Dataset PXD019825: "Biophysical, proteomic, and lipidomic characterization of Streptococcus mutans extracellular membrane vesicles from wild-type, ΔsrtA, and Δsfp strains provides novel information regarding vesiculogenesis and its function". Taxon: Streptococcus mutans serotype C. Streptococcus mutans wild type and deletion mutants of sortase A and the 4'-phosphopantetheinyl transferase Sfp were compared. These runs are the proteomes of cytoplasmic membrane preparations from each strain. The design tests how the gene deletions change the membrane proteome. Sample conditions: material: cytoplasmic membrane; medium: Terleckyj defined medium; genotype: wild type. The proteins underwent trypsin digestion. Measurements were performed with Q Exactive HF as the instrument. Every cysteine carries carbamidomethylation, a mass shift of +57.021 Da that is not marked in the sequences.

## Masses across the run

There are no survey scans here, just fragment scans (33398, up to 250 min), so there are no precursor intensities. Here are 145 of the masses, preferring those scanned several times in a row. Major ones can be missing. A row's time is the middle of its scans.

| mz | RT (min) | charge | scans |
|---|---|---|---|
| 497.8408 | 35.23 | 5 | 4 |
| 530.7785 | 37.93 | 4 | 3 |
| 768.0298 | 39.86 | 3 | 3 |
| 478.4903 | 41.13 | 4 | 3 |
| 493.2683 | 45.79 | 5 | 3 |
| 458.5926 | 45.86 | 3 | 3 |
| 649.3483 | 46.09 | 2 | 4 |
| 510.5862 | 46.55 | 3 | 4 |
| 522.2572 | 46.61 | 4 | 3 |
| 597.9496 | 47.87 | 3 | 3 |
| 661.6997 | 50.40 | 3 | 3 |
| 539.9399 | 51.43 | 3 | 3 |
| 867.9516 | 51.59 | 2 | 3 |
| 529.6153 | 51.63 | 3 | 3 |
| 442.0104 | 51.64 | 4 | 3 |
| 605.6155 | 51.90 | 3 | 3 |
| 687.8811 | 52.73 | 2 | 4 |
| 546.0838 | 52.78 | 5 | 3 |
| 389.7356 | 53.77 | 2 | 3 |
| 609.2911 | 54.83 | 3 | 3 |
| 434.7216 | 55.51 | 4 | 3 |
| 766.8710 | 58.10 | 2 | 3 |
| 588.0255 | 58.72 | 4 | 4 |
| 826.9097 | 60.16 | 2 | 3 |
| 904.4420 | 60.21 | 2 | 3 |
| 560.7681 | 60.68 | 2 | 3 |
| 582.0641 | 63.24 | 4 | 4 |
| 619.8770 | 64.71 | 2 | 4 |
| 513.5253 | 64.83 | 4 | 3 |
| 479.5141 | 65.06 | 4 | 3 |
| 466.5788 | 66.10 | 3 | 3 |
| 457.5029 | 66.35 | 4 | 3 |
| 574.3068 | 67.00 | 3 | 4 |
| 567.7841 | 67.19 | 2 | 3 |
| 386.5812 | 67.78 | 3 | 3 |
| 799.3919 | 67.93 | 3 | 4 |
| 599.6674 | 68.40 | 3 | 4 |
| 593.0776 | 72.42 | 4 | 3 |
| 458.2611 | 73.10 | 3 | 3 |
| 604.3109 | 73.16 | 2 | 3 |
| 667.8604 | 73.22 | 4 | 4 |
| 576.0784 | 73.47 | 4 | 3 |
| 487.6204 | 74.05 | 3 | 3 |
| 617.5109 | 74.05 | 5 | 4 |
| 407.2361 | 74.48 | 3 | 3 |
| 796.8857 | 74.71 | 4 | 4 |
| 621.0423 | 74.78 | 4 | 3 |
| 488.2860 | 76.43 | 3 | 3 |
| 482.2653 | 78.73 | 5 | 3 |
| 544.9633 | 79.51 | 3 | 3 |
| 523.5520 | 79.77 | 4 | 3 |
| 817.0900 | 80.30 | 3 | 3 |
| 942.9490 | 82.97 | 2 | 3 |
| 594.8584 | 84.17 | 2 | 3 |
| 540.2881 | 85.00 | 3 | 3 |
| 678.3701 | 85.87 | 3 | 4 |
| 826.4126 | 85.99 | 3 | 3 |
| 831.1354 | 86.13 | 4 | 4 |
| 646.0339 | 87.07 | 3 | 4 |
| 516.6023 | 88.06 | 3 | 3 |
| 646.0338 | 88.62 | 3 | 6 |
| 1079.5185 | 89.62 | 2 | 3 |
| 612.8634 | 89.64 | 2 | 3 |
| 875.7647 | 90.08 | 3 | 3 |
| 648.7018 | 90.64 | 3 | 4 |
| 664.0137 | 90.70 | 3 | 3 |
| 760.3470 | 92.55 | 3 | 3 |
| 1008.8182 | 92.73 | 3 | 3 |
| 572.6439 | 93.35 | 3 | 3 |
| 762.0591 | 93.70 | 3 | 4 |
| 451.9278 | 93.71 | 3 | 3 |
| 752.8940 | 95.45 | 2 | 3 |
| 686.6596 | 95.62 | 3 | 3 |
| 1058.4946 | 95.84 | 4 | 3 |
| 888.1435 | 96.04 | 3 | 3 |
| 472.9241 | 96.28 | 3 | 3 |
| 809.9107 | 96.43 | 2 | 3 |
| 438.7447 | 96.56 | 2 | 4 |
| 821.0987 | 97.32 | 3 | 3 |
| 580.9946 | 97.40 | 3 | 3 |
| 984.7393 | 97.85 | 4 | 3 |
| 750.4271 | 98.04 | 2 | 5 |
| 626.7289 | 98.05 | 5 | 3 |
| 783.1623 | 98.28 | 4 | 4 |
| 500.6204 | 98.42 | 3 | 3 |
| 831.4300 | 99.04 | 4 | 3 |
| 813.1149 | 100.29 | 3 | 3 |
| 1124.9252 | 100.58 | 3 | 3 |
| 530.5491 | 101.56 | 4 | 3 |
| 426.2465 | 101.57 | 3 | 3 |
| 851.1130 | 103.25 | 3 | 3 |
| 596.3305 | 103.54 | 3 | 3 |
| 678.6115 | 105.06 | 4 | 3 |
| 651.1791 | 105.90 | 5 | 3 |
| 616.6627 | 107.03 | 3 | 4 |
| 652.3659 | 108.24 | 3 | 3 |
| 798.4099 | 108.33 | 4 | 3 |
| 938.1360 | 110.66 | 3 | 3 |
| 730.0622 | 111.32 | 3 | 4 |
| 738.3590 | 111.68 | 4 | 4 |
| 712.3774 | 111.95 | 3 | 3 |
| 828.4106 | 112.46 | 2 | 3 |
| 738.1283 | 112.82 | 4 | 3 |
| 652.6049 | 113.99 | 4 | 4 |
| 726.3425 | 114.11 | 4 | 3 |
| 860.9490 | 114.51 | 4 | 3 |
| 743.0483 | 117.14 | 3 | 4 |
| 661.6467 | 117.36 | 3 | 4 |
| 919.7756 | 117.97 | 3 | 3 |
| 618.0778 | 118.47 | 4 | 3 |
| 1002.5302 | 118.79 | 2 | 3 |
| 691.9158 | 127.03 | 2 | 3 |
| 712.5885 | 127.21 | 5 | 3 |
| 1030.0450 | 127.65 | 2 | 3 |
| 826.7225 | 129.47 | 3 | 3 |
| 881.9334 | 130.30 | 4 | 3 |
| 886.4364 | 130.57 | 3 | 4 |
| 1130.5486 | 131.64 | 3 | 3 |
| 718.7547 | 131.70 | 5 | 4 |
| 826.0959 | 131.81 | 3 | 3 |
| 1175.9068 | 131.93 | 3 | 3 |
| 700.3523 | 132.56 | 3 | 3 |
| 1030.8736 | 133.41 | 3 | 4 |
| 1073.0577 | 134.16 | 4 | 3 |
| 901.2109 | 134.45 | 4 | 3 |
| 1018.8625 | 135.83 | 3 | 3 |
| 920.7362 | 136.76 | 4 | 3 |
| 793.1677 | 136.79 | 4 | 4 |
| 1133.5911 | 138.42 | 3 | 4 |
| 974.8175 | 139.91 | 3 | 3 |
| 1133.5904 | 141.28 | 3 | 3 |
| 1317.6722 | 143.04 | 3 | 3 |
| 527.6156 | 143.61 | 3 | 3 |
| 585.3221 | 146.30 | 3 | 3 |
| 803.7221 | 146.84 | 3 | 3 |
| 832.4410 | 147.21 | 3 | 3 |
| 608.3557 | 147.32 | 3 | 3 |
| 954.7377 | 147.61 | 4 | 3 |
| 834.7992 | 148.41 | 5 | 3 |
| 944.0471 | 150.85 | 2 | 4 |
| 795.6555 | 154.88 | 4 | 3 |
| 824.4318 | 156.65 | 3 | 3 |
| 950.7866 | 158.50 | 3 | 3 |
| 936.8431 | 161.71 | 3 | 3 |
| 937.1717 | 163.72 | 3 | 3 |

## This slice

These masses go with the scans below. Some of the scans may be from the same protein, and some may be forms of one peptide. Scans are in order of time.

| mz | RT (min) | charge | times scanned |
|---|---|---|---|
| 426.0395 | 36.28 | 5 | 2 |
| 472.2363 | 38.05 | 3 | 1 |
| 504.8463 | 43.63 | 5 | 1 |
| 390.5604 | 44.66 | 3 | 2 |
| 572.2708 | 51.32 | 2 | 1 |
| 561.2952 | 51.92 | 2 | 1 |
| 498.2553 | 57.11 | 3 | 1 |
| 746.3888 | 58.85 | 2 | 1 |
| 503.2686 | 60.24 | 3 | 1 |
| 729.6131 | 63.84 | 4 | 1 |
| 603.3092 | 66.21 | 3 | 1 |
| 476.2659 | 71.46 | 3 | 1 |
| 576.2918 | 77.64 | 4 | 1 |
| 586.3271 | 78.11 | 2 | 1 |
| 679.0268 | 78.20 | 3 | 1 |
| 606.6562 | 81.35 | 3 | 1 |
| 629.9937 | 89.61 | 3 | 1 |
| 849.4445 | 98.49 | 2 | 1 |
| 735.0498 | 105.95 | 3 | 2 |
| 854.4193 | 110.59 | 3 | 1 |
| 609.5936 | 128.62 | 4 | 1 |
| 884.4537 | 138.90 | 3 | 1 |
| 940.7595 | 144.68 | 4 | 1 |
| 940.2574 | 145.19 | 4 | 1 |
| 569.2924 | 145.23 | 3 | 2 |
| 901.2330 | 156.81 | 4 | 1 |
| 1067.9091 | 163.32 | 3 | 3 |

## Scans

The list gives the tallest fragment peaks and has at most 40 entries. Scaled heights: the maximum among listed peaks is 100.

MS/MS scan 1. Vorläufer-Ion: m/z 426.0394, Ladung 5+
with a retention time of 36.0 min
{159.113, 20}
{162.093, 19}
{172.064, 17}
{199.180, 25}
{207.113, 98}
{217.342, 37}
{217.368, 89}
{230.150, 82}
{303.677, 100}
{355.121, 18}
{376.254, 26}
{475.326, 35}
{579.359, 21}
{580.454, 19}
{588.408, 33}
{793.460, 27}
Peptide candidates:
- VSFTKPYMKNDQVLVTKK [60%]
From: ABC transporter, glutamine binding protein (SMU_1177c, Q8DTY4), if the peptide is right
Marked peaks:
* 376.254 = y3+ +TKK
* 475.326 = y4+ +V
* 159.113 = y4+++
* 588.408 = y5+ +L

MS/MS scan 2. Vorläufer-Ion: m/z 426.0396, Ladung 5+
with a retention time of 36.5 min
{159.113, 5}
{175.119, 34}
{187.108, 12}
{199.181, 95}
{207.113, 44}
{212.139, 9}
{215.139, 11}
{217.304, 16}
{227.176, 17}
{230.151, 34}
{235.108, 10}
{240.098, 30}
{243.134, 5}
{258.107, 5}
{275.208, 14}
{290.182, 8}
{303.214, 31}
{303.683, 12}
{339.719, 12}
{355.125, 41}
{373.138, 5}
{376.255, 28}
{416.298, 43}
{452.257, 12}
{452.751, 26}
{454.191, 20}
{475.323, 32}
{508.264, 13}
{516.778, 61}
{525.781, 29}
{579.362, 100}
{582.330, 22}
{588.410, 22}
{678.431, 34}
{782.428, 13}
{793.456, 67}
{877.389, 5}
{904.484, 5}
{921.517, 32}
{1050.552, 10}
Peptide candidates:
- VSFTKPYMKNDQVLVTKK [90%]
From: ABC transporter, glutamine binding protein (SMU_1177c, Q8DTY4)
Marked peaks:
* 275.208 = y2+ +KK
* 376.255 = y3+ +T
* 475.323 = y4+ +V
* 159.113 = y4+++
* 588.410 = y5+ +L
* 782.428 = y13++
* 187.108 = b2+ +VS

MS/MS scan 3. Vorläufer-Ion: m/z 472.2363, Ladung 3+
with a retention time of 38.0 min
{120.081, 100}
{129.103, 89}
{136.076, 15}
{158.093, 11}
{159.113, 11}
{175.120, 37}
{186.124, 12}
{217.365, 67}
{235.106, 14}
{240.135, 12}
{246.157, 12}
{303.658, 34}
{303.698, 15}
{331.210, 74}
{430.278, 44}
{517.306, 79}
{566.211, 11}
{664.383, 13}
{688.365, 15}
Peptide candidates:
- GKYASEDFSVGVR [99%]
From: ABC transporter, glutamine binding protein (SMU_1177c, Q8DTY4)
Marked peaks:
* 175.120 = y1+ +R
* 331.210 = y3+ +GV
* 430.278 = y4+ +V
* 517.306 = y5+ +S
* 664.383 = y6+ +F
* 186.124 = b2+ +GK
* 158.093 = y1-NH3+
* 120.081 = imm(F)
* 136.076 = imm(Y)

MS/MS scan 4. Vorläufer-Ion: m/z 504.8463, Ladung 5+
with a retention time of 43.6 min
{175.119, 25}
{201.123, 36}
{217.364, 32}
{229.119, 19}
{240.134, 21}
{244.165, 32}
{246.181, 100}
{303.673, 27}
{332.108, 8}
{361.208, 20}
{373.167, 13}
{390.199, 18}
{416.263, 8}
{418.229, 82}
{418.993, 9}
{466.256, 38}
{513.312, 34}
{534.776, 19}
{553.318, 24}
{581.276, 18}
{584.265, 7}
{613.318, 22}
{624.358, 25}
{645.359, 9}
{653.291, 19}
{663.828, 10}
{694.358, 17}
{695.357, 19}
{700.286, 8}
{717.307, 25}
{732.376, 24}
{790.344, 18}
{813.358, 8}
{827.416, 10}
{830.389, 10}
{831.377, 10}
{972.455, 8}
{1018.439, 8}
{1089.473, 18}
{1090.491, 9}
Peptide candidates:
- KEDQTDIAAMKEHYQSGGLGDVK [90%]
From: Tryptophan--tRNA ligase (trpS, Q8DRR1)
Marked peaks:
* 246.181 = y2+ +VK
* 361.208 = y3+ +D
* 418.229 = y4+ +G
* 645.359 = y7+ +GGL
* 732.376 = y8+ +S
* 373.167 = b3+ +KED
* 717.307 = b6+ +QTD
* 830.389 = b7+ +I
* 972.455 = b9+ +AA
* 513.312 = y5-H2O+
* 240.134 = b2-H2O+
* 584.265 = b5-H2O+
* 700.286 = b6-NH3+
* 813.358 = b7-NH3+
* 201.123 = internal DI-CO
* 229.119 = internal DI

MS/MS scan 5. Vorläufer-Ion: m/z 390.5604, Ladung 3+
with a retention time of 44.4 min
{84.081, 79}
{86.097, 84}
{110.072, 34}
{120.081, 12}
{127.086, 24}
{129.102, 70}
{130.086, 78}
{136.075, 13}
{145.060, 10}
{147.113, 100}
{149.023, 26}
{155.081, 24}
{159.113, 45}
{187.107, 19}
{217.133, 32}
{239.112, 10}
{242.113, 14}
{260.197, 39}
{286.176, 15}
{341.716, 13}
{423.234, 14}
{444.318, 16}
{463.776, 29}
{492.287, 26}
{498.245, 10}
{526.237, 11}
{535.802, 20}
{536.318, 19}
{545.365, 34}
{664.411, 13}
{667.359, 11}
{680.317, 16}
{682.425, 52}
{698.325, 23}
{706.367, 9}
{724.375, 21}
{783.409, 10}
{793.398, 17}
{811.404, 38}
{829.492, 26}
Peptide candidates:
- VSGPFHTALLK [99%]
From: Malonyl CoA-acyl carrier protein transacylase (fabD, Q8CWW8)
Marked peaks:
* 147.113 = y1+ +K
* 260.197 = y2+ +L
* 444.318 = y4+ +AL
* 545.365 = y5+ +T
* 682.425 = y6+ +H
* 341.716 = y6++
* 829.492 = y7+ +F
* 463.776 = y8++ +P
* 492.287 = y9++ +G
* 535.802 = y10++ +S
* 187.107 = b2+ +VS
* 129.102 = y1-H2O+
* 130.086 = y1-NH3+
* 664.411 = y6-H2O+
* 159.113 = a2+
* 127.086 = internal GP-CO
* 145.060 = internal SG
* 155.081 = internal GP
* 239.112 = internal HT
* 242.113 = internal SGP
* 286.176 = internal TAL
* 423.234 = internal HTAL
* 667.359 = internal PFHTAL
* 84.081 = imm(K-NH3)
* 86.097 = imm(L/I)
* 110.072 = imm(H)
* 120.081 = imm(F)

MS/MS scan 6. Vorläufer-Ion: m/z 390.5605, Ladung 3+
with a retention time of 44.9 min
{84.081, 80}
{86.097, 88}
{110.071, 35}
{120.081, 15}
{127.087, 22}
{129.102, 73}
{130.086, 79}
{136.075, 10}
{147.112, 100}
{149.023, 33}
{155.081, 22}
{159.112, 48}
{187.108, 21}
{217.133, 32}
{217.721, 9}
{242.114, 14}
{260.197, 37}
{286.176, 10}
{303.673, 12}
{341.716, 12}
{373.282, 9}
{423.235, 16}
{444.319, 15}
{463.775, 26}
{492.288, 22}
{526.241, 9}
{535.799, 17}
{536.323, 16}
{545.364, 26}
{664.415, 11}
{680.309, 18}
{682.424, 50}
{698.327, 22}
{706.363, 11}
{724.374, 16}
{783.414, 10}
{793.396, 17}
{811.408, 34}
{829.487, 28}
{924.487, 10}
Same precursor as scan 5. Recurring here: that scan's y4+, y5+, y6+, y6++, y7+, y8++, y9++ and y10++.
Peptide candidates:
- VSGPFHTALLK [99%]
From: Malonyl CoA-acyl carrier protein transacylase (fabD, Q8CWW8)
Marked peaks:
* 147.112 = y1+ +K
* 260.197 = y2+ +L
* 373.282 = y3+ +L
* 444.319 = y4+ +A
* 545.364 = y5+ +T
* 682.424 = y6+ +H
* 341.716 = y6++
* 829.487 = y7+ +F
* 463.775 = y8++ +P
* 492.288 = y9++ +G
* 535.799 = y10++ +S
* 187.108 = b2+ +VS
* 129.102 = y1-H2O+
* 130.086 = y1-NH3+
* 664.415 = y6-H2O+
* 159.112 = a2+
* 127.087 = internal GP-CO
* 155.081 = internal GP
* 242.114 = internal SGP
* 286.176 = internal TAL
* 423.235 = internal HTAL
* 84.081 = imm(K-NH3)
* 86.097 = imm(L/I)
* 110.071 = imm(H)
* 120.081 = imm(F)

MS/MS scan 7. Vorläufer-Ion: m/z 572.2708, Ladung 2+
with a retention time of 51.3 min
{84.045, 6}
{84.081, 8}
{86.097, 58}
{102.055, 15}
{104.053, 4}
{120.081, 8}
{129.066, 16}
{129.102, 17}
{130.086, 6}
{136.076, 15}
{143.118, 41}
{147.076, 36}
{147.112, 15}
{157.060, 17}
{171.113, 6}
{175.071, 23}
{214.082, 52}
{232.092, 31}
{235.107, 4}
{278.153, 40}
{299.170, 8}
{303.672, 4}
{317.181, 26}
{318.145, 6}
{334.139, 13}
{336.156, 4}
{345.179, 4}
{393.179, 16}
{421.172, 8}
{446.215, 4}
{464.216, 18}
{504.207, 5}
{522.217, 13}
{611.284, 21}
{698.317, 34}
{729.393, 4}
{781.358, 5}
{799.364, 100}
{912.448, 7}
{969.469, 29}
Peptide candidates:
- SSGITSFADMK [99%]
From: ABC transporter, glutamine binding protein (SMU_1177c, Q8DTY4)
Marked peaks:
* 147.112 = y1+ +K
* 278.153 = y2+ +M
* 393.179 = y3+ +D
* 464.216 = y4+ +A
* 611.284 = y5+ +F
* 698.317 = y6+ +S
* 799.364 = y7+ +T
* 912.448 = y8+ +I
* 969.469 = y9+ +G
* 175.071 = b2+ +SS
* 232.092 = b3+ +G
* 345.179 = b4+ +I
* 129.102 = y1-H2O+
* 130.086 = y1-NH3+
* 781.358 = y7-H2O+
* 157.060 = b2-H2O+
* 214.082 = b3-H2O+
* 147.076 = a2+
* 317.181 = a4+
* 143.118 = internal GI-CO
* 171.113 = internal GI
* 235.107 = internal SF
* 318.145 = internal TSF-H2O
* 334.139 = internal FAD
* 336.156 = internal TSF
* 421.172 = internal SFAD
* 84.081 = imm(K-NH3)
* 86.097 = imm(L/I)
* 104.053 = imm(M)
* 120.081 = imm(F)

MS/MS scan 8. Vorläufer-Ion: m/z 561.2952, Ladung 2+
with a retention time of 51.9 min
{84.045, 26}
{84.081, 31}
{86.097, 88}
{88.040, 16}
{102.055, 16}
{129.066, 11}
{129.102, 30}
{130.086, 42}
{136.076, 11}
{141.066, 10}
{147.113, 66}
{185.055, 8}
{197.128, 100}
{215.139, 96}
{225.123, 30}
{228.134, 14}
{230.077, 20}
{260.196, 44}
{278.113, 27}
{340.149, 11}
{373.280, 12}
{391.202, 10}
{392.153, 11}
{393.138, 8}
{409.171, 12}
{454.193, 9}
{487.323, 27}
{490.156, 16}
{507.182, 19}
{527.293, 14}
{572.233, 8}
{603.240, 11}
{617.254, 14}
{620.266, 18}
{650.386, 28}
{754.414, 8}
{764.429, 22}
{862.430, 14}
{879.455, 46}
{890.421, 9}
Peptide candidates:
- ELDNYNIIK [99%]
From: ABC transporter, glutamine binding protein (SMU_1177c, Q8DTY4)
Marked peaks:
* 147.113 = y1+ +K
* 260.196 = y2+ +I
* 373.280 = y3+ +I
* 487.323 = y4+ +N
* 650.386 = y5+ +Y
* 764.429 = y6+ +N
* 879.455 = y7+ +D
* 129.102 = y1-H2O+
* 130.086 = y1-NH3+
* 862.430 = y7-NH3+
* 225.123 = b2-H2O+
* 340.149 = b3-H2O+
* 454.193 = b4-H2O+
* 617.254 = b5-H2O+
* 102.055 = a1+
* 215.139 = a2+
* 228.134 = internal NI
* 230.077 = internal DN
* 278.113 = internal NY
* 392.153 = internal NYN
* 393.138 = internal DNY
* 507.182 = internal DNYN
* 84.045 = imm(E-H2O)
* 84.081 = imm(K-NH3)
* 86.097 = imm(L/I)
* 88.040 = imm(D)
* 136.076 = imm(Y)

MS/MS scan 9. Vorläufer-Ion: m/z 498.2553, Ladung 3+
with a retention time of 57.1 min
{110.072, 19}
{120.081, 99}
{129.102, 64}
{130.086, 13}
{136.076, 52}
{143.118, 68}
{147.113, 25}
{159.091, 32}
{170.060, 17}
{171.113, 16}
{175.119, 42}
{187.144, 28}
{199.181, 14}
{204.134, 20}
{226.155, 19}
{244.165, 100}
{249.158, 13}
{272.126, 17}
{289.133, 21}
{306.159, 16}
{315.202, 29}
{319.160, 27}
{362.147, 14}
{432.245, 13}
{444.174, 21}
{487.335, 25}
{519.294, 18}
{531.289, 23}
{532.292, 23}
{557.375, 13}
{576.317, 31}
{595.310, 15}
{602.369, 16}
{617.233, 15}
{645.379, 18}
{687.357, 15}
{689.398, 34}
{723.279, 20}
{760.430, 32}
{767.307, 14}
Peptide candidates:
- WFGQDVASN(deam)AIKR [90%]
From: ABC transporter, glutamine binding protein (SMU_1177c, Q8DTY4)
Marked peaks:
* 175.119 = y1+ +R
* 487.335 = y4+ +AIK
* 689.398 = y6+ +SN(deam)
* 760.430 = y7+ +A
* 617.233 = b5-NH3+
* 306.159 = a2+
* 120.081 = imm(F)
* 159.091 = imm(W)

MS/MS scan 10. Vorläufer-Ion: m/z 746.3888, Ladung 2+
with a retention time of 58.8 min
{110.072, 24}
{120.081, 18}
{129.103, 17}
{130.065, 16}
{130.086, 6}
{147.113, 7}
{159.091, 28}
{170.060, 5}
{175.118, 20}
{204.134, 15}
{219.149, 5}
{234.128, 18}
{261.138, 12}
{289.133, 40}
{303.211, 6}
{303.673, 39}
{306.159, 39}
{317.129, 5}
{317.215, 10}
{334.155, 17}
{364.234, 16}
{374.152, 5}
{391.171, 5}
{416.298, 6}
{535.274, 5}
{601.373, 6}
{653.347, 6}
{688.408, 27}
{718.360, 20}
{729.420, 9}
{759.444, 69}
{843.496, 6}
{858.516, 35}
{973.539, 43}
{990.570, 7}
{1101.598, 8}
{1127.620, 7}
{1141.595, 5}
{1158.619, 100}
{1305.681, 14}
Relative to scan 9, this peptide measures about 0.98 Da lighter. The peaks in common include that scan's y1+. Moved by the same mass: scan 9's y6+ to 688.408, y7+ to 759.444.
Peptide candidates:
- WFGQDVASNAIKR [99%]
From: ABC transporter, glutamine binding protein (SMU_1177c, Q8DTY4)
Marked peaks:
* 175.118 = y1+ +R
* 303.211 = y2+ +K
* 416.298 = y3+ +I
* 601.373 = y5+ +NA
* 688.408 = y6+ +S
* 759.444 = y7+ +A
* 858.516 = y8+ +V
* 973.539 = y9+ +D
* 1101.598 = y10+ +Q
* 1158.619 = y11+ +G
* 1305.681 = y12+ +F
* 653.347 = y12++
* 334.155 = b2+ +WF
* 391.171 = b3+ +G
* 1141.595 = y11-NH3+
* 306.159 = a2+
* 120.081 = imm(F)
* 159.091 = imm(W)

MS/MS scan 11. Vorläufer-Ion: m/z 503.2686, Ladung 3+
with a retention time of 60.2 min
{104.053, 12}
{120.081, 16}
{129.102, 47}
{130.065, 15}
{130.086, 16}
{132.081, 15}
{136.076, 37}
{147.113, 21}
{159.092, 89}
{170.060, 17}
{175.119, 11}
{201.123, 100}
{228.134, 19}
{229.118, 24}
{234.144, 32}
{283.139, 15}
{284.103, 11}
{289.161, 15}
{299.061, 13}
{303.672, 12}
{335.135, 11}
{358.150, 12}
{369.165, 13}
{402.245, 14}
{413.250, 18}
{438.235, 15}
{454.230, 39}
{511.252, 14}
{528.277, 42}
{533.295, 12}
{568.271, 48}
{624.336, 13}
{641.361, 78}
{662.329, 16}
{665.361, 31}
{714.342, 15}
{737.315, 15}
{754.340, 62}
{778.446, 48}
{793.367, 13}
Peptide candidates:
- NGKIDLIWNGYSK [99%]
From: ABC transporter, glutamine binding protein (SMU_1177c, Q8DTY4)
Marked peaks:
* 147.113 = y1+ +K
* 234.144 = y2+ +S
* 454.230 = y4+ +GY
* 568.271 = y5+ +N
* 413.250 = b4+
* 528.277 = b5+ +D
* 641.361 = b6+ +L
* 129.102 = y1-H2O+
* 130.086 = y1-NH3+
* 369.165 = y6-NH3++
* 283.139 = b3-NH3+
* 511.252 = b5-NH3+
* 624.336 = b6-NH3+
* 201.123 = internal ID-CO
* 229.118 = internal ID
* 335.135 = internal NGY
* 358.150 = internal WNG
* 136.076 = imm(Y)
* 159.092 = imm(W)
Further peaks fit a co-eluting peptide: KGEGDQVMEMLGGR, charge 3, m/z 502.91; its peaks: y1+ 175.119, y3+ 289.161, y4+ 402.245, y6+ 662.329, b7+ 714.342, y7+ 793.367

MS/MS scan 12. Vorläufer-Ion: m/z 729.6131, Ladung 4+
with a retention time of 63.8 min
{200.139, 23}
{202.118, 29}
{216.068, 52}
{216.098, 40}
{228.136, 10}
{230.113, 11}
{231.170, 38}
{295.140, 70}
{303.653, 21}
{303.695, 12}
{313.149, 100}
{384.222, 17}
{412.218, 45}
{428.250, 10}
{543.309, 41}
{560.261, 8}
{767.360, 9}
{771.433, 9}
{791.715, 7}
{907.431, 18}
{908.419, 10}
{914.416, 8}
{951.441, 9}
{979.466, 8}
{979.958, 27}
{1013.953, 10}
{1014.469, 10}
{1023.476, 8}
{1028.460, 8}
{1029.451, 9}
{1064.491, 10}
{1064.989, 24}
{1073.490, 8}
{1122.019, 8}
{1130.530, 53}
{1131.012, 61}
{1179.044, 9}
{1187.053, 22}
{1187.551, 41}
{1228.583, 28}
Peptide candidates: unknown

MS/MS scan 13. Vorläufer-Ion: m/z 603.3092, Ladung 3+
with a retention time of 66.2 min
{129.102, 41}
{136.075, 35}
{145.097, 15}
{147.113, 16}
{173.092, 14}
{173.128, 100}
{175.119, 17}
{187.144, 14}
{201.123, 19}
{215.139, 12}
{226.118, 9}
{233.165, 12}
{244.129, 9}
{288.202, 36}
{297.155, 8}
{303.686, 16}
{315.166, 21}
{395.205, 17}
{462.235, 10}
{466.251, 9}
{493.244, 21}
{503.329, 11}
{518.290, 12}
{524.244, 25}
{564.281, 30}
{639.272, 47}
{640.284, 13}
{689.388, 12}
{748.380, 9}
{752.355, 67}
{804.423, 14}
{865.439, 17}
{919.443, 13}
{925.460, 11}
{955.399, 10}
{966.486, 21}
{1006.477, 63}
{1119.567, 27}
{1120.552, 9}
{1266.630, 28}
Peptide candidates:
- SLGNGIFLSDDADTVRK [98%]
From: Tryptophan--tRNA ligase (trpS, Q8DRR1)
Marked peaks:
* 147.113 = y1+ +K
* 503.329 = y4+ +TVR
* 689.388 = y6+ +AD
* 804.423 = y7+ +D
* 919.443 = y8+ +D
* 1006.477 = y9+ +S
* 1119.567 = y10+ +L
* 1266.630 = y11+ +F
* 201.123 = b2+ +SL
* 129.102 = y1-H2O+
* 173.128 = a2+

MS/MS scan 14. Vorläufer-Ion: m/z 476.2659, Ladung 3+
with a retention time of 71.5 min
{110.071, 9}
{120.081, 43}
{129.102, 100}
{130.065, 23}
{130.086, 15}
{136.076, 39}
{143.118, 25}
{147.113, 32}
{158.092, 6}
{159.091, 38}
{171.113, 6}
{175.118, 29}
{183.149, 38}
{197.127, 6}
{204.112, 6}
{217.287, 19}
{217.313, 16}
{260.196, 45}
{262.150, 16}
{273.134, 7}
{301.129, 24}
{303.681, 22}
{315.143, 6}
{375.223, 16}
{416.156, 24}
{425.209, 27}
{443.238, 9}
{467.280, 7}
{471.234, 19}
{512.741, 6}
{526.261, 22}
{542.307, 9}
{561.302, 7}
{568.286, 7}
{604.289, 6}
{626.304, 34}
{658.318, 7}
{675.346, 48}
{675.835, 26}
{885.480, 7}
Peptide candidates:
- VKWQPINWDLK [99%]
From: ABC transporter, glutamine binding protein (SMU_1177c, Q8DTY4)
Marked peaks:
* 147.113 = y1+ +K
* 260.196 = y2+ +L
* 375.223 = y3+ +D
* 561.302 = y4+ +W
* 675.346 = y5+ +N
* 885.480 = y7+ +PI
* 542.307 = b4+
* 129.102 = y1-H2O+
* 130.086 = y1-NH3+
* 658.318 = y5-NH3+
* 416.156 = internal NWD
* 443.238 = internal KWQ
* 159.091 = imm(W)

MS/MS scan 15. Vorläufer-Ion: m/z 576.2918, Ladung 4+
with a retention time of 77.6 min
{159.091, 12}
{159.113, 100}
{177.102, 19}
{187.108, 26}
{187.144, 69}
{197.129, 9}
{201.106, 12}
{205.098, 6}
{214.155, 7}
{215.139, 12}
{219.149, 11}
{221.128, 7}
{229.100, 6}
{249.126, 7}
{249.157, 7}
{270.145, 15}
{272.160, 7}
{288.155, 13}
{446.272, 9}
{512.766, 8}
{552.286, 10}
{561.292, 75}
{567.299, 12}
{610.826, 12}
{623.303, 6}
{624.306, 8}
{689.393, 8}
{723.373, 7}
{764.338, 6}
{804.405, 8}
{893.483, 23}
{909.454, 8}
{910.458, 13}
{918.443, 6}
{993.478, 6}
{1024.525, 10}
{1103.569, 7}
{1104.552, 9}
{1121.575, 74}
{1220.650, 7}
Peptide candidates:
- SVTIGFDNTFVPMGFKDKNGK [90%]
From: ABC transporter, glutamine binding protein (SMU_1177c, Q8DTY4)
Marked peaks:
* 446.272 = y4+
* 689.393 = y6+ +KD
* 893.483 = y8+ +GF
* 1024.525 = y9+ +M
* 512.766 = y9++
* 1121.575 = y10+ +P
* 1220.650 = y11+ +V
* 610.826 = y11++
* 187.108 = b2+ +SV
* 288.155 = b3+ +T
* 1103.569 = y10-H2O+
* 1104.552 = y10-NH3+
* 552.286 = y10-H2O++
* 270.145 = b3-H2O+
* 159.113 = a2+
* 177.102 = internal GF-CO
* 187.144 = internal TI-CO
* 197.129 = internal VP
* 201.106 = internal PM-CO
* 205.098 = internal GF
* 215.139 = internal TI
* 229.100 = internal PM
* 272.160 = internal TIG

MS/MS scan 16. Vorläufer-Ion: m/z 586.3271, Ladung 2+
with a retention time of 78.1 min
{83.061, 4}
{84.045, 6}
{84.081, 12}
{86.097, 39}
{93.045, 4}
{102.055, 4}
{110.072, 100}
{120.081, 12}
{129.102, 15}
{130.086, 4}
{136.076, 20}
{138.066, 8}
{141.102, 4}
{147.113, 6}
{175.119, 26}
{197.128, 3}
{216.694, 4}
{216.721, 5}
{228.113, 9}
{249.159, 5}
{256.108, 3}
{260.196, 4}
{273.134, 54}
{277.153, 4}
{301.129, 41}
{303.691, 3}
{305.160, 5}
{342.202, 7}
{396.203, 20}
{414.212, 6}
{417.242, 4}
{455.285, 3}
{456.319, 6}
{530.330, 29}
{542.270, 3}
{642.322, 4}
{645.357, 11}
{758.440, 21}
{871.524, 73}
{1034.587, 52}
Peptide candidates:
- HYLLDILER [99%]
From: Tryptophan--tRNA ligase (trpS, Q8DRR1)
Marked peaks:
* 175.119 = y1+ +R
* 417.242 = y3+ +LE
* 530.330 = y4+ +I
* 645.357 = y5+ +D
* 758.440 = y6+ +L
* 871.524 = y7+ +L
* 1034.587 = y8+ +Y
* 301.129 = b2+ +HY
* 414.212 = b3+ +L
* 642.322 = b5+ +LD
* 396.203 = b3-H2O+
* 273.134 = a2+
* 249.159 = internal YL-CO
* 277.153 = internal YL
* 342.202 = internal LLD
* 455.285 = internal LLDI
* 84.045 = imm(E-H2O)
* 86.097 = imm(L/I)
* 102.055 = imm(E)
* 110.072 = imm(H)
* 136.076 = imm(Y)

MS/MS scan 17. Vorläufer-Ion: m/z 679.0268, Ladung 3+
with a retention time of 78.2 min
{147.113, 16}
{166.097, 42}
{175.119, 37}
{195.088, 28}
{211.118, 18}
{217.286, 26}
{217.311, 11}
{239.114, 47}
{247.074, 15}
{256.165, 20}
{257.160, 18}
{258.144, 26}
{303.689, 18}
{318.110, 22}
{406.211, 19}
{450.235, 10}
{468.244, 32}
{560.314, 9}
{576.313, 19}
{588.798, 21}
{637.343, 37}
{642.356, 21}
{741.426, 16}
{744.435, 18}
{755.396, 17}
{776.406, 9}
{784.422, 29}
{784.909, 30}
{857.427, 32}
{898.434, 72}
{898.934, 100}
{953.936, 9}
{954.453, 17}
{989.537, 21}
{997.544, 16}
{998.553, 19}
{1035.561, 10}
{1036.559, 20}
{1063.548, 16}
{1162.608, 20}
Peptide candidates:
- (pyro)-QVKEPVRFYESIAVMQK [90%]
From: Malonyl CoA-acyl carrier protein transacylase (fabD, Q8CWW8)
Marked peaks:
* 147.113 = y1+ +K
* 406.211 = y3+ +MQ
* 576.313 = y5+ +AV
* 784.422 = y13++
* 468.244 = b4+
* 257.160 = y2-H2O+
* 258.144 = y2-NH3+
* 450.235 = b4-H2O+

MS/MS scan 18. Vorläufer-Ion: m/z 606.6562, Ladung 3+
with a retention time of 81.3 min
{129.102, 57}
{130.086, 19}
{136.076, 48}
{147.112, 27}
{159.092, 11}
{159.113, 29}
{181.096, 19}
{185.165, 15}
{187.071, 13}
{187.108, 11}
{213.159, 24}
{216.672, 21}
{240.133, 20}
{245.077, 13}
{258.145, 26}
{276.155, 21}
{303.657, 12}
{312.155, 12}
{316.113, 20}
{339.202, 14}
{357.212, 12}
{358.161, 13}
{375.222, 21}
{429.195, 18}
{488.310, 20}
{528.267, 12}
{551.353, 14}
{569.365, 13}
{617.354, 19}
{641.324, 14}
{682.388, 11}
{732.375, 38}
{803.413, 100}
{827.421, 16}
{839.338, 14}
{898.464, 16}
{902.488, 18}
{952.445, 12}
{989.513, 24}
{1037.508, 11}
Peptide candidates: no reliable match

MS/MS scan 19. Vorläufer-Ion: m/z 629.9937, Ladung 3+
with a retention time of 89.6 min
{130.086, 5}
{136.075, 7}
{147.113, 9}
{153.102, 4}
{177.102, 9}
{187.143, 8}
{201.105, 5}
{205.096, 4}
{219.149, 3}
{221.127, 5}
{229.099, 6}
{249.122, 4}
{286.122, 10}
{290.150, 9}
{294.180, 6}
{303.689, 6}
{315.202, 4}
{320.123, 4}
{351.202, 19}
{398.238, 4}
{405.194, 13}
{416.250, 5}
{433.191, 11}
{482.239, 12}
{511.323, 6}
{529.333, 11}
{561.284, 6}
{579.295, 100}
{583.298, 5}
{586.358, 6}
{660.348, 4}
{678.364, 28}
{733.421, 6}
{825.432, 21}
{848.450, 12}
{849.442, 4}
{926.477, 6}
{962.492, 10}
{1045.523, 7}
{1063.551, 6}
Peptide candidates:
- KSVTIGFDNTFVPMGFK [99%]
From: ABC transporter, glutamine binding protein (SMU_1177c, Q8DTY4)
Marked peaks:
* 147.113 = y1+ +K
* 294.180 = y2+ +F
* 351.202 = y3+ +G
* 482.239 = y4+ +M
* 579.295 = y5+ +P
* 290.150 = y5++
* 678.364 = y6+ +V
* 825.432 = y7+ +F
* 926.477 = y8+ +T
* 315.202 = b3+ +KSV
* 416.250 = b4+ +T
* 529.333 = b5+ +I
* 586.358 = b6+ +G
* 733.421 = b7+ +F
* 848.450 = b8+ +D
* 962.492 = b9+ +N
* 1063.551 = b10+ +T
* 130.086 = y1-NH3+
* 398.238 = b4-H2O+
* 511.323 = b5-H2O+
* 1045.523 = b10-H2O+
* 177.102 = internal GF-CO
* 201.105 = internal PM-CO
* 205.096 = internal GF
* 221.127 = internal TF-CO
* 229.099 = internal PM
* 249.122 = internal TF
* 286.122 = internal PMG
* 320.123 = internal GFD
* 433.191 = internal PMGF

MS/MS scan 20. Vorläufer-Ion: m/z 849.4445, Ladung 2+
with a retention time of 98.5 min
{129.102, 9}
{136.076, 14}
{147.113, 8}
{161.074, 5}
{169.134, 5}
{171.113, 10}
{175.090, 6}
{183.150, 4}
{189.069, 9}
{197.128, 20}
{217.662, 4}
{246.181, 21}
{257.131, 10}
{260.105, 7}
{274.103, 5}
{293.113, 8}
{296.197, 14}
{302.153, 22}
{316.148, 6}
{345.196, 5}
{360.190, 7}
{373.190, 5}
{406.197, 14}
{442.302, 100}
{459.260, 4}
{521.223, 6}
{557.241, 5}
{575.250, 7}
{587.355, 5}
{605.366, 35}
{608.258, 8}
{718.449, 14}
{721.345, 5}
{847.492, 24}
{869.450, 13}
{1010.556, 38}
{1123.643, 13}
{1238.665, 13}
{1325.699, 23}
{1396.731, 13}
Peptide candidates:
- LGMASDLYEIYPVVK [99%]
From: Malonyl CoA-acyl carrier protein transacylase (fabD, Q8CWW8)
Marked peaks:
* 147.113 = y1+ +K
* 246.181 = y2+ +V
* 442.302 = y4+ +PV
* 605.366 = y5+ +Y
* 718.449 = y6+ +I
* 847.492 = y7+ +E
* 1010.556 = y8+ +Y
* 1123.643 = y9+ +L
* 1238.665 = y10+ +D
* 1325.699 = y11+ +S
* 1396.731 = y12+ +A
* 171.113 = b2+ +LG
* 302.153 = b3+ +M
* 373.190 = b4+ +A
* 575.250 = b6+ +SD
* 129.102 = y1-H2O+
* 557.241 = b6-H2O+
* 345.196 = a4+
* 161.074 = internal GM-CO
* 169.134 = internal PV-CO
* 189.069 = internal GM
* 197.128 = internal PV
* 260.105 = internal GMA
* 274.103 = internal ASD
* 293.113 = internal YE
* 296.197 = internal PVV
* 316.148 = internal SDL
* 360.190 = internal YPV
* 406.197 = internal LYE
* 459.260 = internal YPVV
* 521.223 = internal DLYE
* 136.076 = imm(Y)

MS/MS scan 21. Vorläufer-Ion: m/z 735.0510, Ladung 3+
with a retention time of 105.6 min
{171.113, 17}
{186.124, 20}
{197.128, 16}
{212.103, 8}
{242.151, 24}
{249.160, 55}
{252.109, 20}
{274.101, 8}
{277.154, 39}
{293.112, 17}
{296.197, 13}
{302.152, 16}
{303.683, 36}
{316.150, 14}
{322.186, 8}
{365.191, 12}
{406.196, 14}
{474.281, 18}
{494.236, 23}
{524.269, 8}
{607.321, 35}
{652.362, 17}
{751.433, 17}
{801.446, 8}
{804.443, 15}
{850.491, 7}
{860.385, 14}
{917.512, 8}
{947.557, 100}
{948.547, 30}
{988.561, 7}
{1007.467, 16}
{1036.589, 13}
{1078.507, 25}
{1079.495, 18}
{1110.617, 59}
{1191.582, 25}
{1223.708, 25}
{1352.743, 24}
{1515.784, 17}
Against scan 20, the neutral mass is about 505.26 Da heavier. Shared peaks include scan 20's b2+ and b3+. Moved by the same mass: scan 20's y1+ to 652.362 (y5+ here), y2+ to 751.433 (y6+ here), y4+ to 947.557 (y8+ here), y5+ to 1110.617 (y9+ here), y6+ to 1223.708 (y10+ here).
Peptide candidates:
- LGMASDLYEIYPVVKETFK [99%]
From: Malonyl CoA-acyl carrier protein transacylase (fabD, Q8CWW8)
Marked peaks:
* 524.269 = y4+
* 652.362 = y5+ +K
* 751.433 = y6+ +V
* 850.491 = y7+ +V
* 947.557 = y8+ +P
* 474.281 = y8++
* 1110.617 = y9+ +Y
* 1223.708 = y10+ +I
* 1352.743 = y11+ +E
* 1515.784 = y12+ +Y
* 171.113 = b2+ +LG
* 302.152 = b3+ +M
* 277.154 = y2-NH3+
* 197.128 = internal PV
* 274.101 = internal ASD
* 293.112 = internal YE
* 296.197 = internal PVV
* 316.150 = internal SDL
* 406.196 = internal LYE

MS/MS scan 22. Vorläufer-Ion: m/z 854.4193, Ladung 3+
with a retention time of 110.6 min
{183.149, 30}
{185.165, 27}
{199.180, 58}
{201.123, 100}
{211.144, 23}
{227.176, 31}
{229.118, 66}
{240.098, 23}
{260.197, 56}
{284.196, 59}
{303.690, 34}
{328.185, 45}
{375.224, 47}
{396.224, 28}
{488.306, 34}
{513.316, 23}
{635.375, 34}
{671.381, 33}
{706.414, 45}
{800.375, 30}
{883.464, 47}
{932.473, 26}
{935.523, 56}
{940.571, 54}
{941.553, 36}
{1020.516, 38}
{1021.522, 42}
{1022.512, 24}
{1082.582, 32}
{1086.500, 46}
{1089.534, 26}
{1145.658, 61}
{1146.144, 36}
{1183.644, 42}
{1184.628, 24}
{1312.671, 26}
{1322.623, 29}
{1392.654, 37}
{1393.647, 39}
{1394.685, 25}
Peptide candidates:
- DIVKDNDASQYETFTQAFIDLK [99%]
From: ABC transporter, glutamine binding protein (SMU_1177c, Q8DTY4)
Marked peaks:
* 260.197 = y2+ +LK
* 375.224 = y3+ +D
* 488.306 = y4+ +I
* 635.375 = y5+ +F
* 706.414 = y6+ +A
* 935.523 = y8+ +TQ
* 1082.582 = y9+ +F
* 1183.644 = y10+ +T
* 1312.671 = y11+ +E
* 229.118 = b2+ +DI
* 328.185 = b3+ +V
* 800.375 = b7+
* 1086.500 = b10+ +ASQ
* 201.123 = a2+

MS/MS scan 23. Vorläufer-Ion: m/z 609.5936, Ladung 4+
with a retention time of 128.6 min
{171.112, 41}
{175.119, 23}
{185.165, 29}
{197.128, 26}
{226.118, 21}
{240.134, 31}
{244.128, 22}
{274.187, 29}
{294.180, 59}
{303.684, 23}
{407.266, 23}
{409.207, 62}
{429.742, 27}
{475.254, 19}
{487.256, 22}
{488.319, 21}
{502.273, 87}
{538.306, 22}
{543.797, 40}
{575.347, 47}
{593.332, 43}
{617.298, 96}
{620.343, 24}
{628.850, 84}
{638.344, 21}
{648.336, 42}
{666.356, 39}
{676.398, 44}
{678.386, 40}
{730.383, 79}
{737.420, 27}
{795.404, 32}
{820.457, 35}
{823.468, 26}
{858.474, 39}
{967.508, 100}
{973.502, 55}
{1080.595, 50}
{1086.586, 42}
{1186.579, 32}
Peptide candidates: unassigned

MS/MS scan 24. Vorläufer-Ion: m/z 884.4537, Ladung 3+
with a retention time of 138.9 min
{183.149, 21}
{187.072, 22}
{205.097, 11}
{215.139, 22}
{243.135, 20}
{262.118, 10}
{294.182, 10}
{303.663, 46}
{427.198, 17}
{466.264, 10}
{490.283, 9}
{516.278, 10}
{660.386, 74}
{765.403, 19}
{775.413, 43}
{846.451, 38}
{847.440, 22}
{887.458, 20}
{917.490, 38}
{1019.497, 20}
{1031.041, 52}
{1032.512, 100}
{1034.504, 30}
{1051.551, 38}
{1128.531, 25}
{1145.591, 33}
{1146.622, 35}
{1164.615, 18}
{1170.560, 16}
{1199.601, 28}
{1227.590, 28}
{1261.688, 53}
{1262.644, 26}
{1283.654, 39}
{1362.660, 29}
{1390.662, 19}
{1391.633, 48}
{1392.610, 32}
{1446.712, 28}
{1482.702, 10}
Peptide candidates:
- GFGESIPTGFLVYPISQAADITAFK, carrying a sodium ion in place of a proton (+21.982 Da) at an undetermined site [40%]
From: Tryptophan--tRNA ligase (trpS, Q8DRR1), if the peptide is right
Marked peaks:
* 294.182 = y2+ +FK
* 466.264 = y4+ +TA
* 765.403 = y7+ +ADI
* 1051.551 = y10+ +SQA
* 1164.615 = y11+ +I
* 1261.688 = y12+ +P
* 205.097 = b2+ +GF
* 262.118 = b3+ +G
* 1128.531 = b11+
* 1227.590 = b12+ +V
* 1390.662 = b13+ +Y
* 1034.504 = y10-NH3+
* 1146.622 = y11-H2O+
* 1199.601 = a12+
* 1362.660 = a13+
* 516.278 = internal PTGFL

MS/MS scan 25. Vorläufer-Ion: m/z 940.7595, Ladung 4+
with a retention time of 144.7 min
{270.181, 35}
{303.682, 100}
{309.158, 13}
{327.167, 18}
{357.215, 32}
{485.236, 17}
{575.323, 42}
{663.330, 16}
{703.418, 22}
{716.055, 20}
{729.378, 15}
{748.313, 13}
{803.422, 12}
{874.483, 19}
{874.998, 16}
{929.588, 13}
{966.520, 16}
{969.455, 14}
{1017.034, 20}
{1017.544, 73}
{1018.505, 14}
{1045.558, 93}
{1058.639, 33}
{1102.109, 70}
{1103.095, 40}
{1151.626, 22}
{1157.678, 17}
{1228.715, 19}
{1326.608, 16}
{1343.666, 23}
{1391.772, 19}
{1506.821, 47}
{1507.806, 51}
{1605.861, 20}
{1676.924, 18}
Peptide candidates:
- GIVSPANYNTPTQIVIGGEVAAVDYAVELLKGAGSKR at M+2 [80%]
From: Malonyl CoA-acyl carrier protein transacylase (fabD, Q8CWW8), if the peptide is right
Marked peaks:
* 575.323 = y6+
* 703.418 = y7+ +K
* 929.588 = y9+ +LL
* 1058.639 = y10+ +E
* 1157.678 = y11+ +V
* 1228.715 = y12+ +A
* 1506.821 = y14+ +DY
* 1676.924 = y16+ +AV
* 874.483 = y17++ +A
* 1045.558 = y21++
* 1102.109 = y22++ +I
* 1151.626 = y23++ +V
* 270.181 = b3+ +GIV
* 357.215 = b4+ +S
* 1343.666 = b13+
* 1326.608 = b13-NH3+
* 327.167 = internal PTQ

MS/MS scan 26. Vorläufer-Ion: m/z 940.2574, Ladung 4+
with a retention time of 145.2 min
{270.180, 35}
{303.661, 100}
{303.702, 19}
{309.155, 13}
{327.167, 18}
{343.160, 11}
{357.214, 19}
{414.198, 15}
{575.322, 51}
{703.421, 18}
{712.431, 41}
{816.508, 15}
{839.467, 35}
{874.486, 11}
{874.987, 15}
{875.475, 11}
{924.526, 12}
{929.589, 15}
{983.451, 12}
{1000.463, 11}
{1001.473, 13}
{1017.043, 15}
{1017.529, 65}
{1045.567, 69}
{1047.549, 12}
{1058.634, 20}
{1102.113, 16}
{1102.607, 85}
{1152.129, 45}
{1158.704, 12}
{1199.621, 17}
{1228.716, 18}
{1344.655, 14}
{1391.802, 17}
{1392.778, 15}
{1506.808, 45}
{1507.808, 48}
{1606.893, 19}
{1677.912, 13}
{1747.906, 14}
Peptide candidates:
- GIVSPANYNTPTQIVIGGEVAAVDYAVELLKGAGSKR [90%]
From: Malonyl CoA-acyl carrier protein transacylase (fabD, Q8CWW8)
Marked peaks:
* 575.322 = y6+
* 703.421 = y7+ +K
* 816.508 = y8+ +L
* 929.589 = y9+ +L
* 1058.634 = y10+ +E
* 1228.716 = y12+ +AV
* 1391.802 = y13+ +Y
* 1506.808 = y14+ +D
* 874.486 = y17++ +AAV
* 1017.043 = y20++ +GEV
* 1045.567 = y21++ +G
* 1102.113 = y22++ +I
* 270.180 = b3+ +GIV
* 357.214 = b4+ +S
* 1000.463 = b10-NH3+
* 309.155 = internal PTQ-H2O
* 327.167 = internal PTQ
* 343.160 = internal GGEV
* 414.198 = internal NTPT
* 874.987 = y17++ M+1
* 1001.473 = b10-NH3+ M+1
* 1507.808 = y14+ M+1

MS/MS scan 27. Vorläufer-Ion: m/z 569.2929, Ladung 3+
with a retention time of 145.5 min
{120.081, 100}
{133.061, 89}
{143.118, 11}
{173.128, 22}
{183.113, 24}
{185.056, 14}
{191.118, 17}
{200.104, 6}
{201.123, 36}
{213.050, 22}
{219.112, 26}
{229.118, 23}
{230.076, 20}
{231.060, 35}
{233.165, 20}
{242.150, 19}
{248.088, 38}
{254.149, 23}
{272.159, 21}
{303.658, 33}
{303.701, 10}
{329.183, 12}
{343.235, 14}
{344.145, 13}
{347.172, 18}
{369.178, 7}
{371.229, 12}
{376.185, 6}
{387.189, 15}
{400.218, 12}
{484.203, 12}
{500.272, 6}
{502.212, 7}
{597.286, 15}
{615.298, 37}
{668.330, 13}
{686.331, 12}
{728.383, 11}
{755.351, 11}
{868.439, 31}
Peptide candidates:
- ISAVEDLASLQAFLDN [99%]
From: Malonyl CoA-acyl carrier protein transacylase (fabD, Q8CWW8)
Marked peaks:
* 133.061 = y1+ +N
* 248.088 = y2+ +D
* 201.123 = b2+ +IS
* 272.159 = b3+ +A
* 371.229 = b4+ +V
* 500.272 = b5+ +E
* 615.298 = b6+ +D
* 728.383 = b7+ +L
* 230.076 = y2-H2O+
* 231.060 = y2-NH3+
* 344.145 = y3-NH3+
* 183.113 = b2-H2O+
* 254.149 = b3-H2O+
* 597.286 = b6-H2O+
* 868.439 = b9-H2O+
* 173.128 = a2+
* 343.235 = a4+
* 191.118 = internal AF-CO
* 200.104 = internal QA
* 219.112 = internal AF
* 229.118 = internal VE
* 242.150 = internal LQ
* 329.183 = internal SLQ
* 347.172 = internal QAF
* 376.185 = internal FLD
* 387.189 = internal SAVE
* 400.218 = internal ASLQ
* 120.081 = imm(F)

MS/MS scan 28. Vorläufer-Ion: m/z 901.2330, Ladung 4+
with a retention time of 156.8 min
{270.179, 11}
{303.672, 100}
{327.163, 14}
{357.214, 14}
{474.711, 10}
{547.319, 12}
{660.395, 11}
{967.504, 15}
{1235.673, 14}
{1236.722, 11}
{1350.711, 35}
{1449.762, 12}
Against scan 26, the neutral mass is about 156.10 Da lighter. The peaks in common include that scan's b3+ and b4+. Moved by the same mass, divided by the ion's charge: scan 26's y7+ to 547.319 (y6+ here), y8+ to 660.395 (y7+ here), y14+ to 1350.711 (y13+ here), y21++ to 967.504 (y20++ here).
Peptide candidates:
- GIVSPANYNTPTQIVIGGEVAAVDYAVELLKGAGSK [60%]
From: Malonyl CoA-acyl carrier protein transacylase (fabD, Q8CWW8), if the peptide is right
Marked peaks:
* 547.319 = y6+
* 660.395 = y7+ +L
* 1350.711 = y13+
* 1449.762 = y14+ +V
* 967.504 = y20++
* 270.179 = b3+ +GIV
* 357.214 = b4+ +S
* 1235.673 = y25-H2O++
* 327.163 = internal PTQ

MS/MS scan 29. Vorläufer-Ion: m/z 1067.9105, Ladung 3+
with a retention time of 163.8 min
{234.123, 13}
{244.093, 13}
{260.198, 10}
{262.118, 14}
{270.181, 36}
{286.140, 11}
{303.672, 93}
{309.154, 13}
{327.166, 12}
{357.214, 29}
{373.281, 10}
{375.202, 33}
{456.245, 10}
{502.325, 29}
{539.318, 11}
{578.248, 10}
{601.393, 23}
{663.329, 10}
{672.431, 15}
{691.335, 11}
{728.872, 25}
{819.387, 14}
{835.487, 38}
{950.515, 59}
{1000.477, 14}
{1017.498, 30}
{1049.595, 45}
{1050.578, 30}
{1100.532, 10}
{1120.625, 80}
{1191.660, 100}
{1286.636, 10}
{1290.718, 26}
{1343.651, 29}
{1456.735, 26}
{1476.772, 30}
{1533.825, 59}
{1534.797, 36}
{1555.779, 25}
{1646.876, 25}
Compared with scan 26, the neutral mass is about 556.29 Da lighter. The peaks in common include scan 26's b3+ and b4+. Moved by the same mass: that scan's y12+ to 672.431 (y6+ here), y14+ to 950.515 (y8+ here).
Peptide candidates:
- GIVSPANYNTPTQIVIGGEVAAVDYAVELLK [99%]
From: Malonyl CoA-acyl carrier protein transacylase (fabD, Q8CWW8)
Marked peaks:
* 260.198 = y2+ +LK
* 373.281 = y3+ +L
* 502.325 = y4+ +E
* 601.393 = y5+ +V
* 672.431 = y6+ +A
* 835.487 = y7+ +Y
* 950.515 = y8+ +D
* 1049.595 = y9+ +V
* 1120.625 = y10+ +A
* 1191.660 = y11+ +A
* 1290.718 = y12+ +V
* 1476.772 = y14+ +GE
* 1533.825 = y15+ +G
* 1646.876 = y16+ +I
* 270.181 = b3+ +GIV
* 357.214 = b4+ +S
* 1017.498 = b10+
* 1343.651 = b13+ +PTQ
* 1456.735 = b14+ +I
* 1000.477 = b10-NH3+
* 244.093 = internal GGE
* 286.140 = internal GEV
* 309.154 = internal PTQ-H2O
* 327.166 = internal PTQ
* 539.318 = internal PTQIV

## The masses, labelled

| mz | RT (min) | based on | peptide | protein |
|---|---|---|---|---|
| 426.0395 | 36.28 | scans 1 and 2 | VSFTKPYMKNDQVLVTKK | ABC transporter, glutamine binding protein (Q8DTY4) |
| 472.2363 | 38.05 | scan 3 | GKYASEDFSVGVR | ABC transporter, glutamine binding protein (Q8DTY4) |
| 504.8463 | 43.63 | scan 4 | KEDQTDIAAMKEHYQSGGLGDVK | trpS |
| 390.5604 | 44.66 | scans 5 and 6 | VSGPFHTALLK | fabD |
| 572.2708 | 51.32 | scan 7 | SSGITSFADMK | ABC transporter, glutamine binding protein (Q8DTY4) |
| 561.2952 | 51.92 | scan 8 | ELDNYNIIK | ABC transporter, glutamine binding protein (Q8DTY4) |
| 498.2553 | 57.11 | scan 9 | WFGQDVASN(deam)AIKR | ABC transporter, glutamine binding protein (Q8DTY4) |
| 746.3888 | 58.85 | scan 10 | WFGQDVASNAIKR | ABC transporter, glutamine binding protein (Q8DTY4) |
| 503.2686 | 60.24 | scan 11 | NGKIDLIWNGYSK | ABC transporter, glutamine binding protein (Q8DTY4) |
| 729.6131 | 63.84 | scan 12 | unknown | - |
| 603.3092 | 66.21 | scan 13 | SLGNGIFLSDDADTVRK | trpS |
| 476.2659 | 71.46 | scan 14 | VKWQPINWDLK | ABC transporter, glutamine binding protein (Q8DTY4) |
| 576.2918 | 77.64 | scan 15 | SVTIGFDNTFVPMGFKDKNGK | ABC transporter, glutamine binding protein (Q8DTY4) |
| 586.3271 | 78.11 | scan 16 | HYLLDILER | trpS |
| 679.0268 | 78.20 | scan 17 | (pyro)-QVKEPVRFYESIAVMQK | fabD |
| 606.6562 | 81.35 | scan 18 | unknown | - |
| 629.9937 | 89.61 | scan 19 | KSVTIGFDNTFVPMGFK | ABC transporter, glutamine binding protein (Q8DTY4) |
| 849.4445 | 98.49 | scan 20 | LGMASDLYEIYPVVK | fabD |
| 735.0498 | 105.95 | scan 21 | LGMASDLYEIYPVVKETFK | fabD |
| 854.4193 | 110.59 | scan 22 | DIVKDNDASQYETFTQAFIDLK | ABC transporter, glutamine binding protein (Q8DTY4) |
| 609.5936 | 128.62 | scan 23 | unknown | - |
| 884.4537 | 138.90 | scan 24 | GFGESIPTGFLVYPISQAADITAFK plus a sodium ion in place of a proton (+21.982 Da), site not determined (only a guess) | trpS, if the peptide is right |
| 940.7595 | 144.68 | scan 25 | GIVSPANYNTPTQIVIGGEVAAVDYAVELLKGAGSKR at M+2 (uncertain) | fabD, if the peptide is right |
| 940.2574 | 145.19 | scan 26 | GIVSPANYNTPTQIVIGGEVAAVDYAVELLKGAGSKR | fabD |
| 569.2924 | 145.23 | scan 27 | ISAVEDLASLQAFLDN | fabD |
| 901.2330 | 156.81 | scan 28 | GIVSPANYNTPTQIVIGGEVAAVDYAVELLKGAGSK (uncertain) | fabD, if the peptide is right |
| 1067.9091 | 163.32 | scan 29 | GIVSPANYNTPTQIVIGGEVAAVDYAVELLK | fabD |

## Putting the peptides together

- Scans 2, 3, 7, 8, 9, 10, 11, 14, 15, 19 and 22: 10 peptides of ABC transporter, glutamine binding protein (SMU_1177c, Q8DTY4). These scans cover residues 40-61, 81-91, 97-109, 117-145, 170-191, 214-235 and 265-277 of its 277 residues. Scan 1 may belong here too.
- Scans 4, 13 and 16: 3 peptides of Tryptophan--tRNA ligase (trpS, Q8DRR1). These scans cover residues 206-222, 257-279 and 282-290 of its 340 residues. Scan 24 may belong here too.
- Scans 5, 6, 17, 20, 21, 26, 27 and 29: 7 peptides of Malonyl CoA-acyl carrier protein transacylase (fabD, Q8CWW8). These scans cover residues 16-34, 152-188, 194-204, 247-263 and 291-306 of its 306 residues. Scans 25 and 28 may belong here too.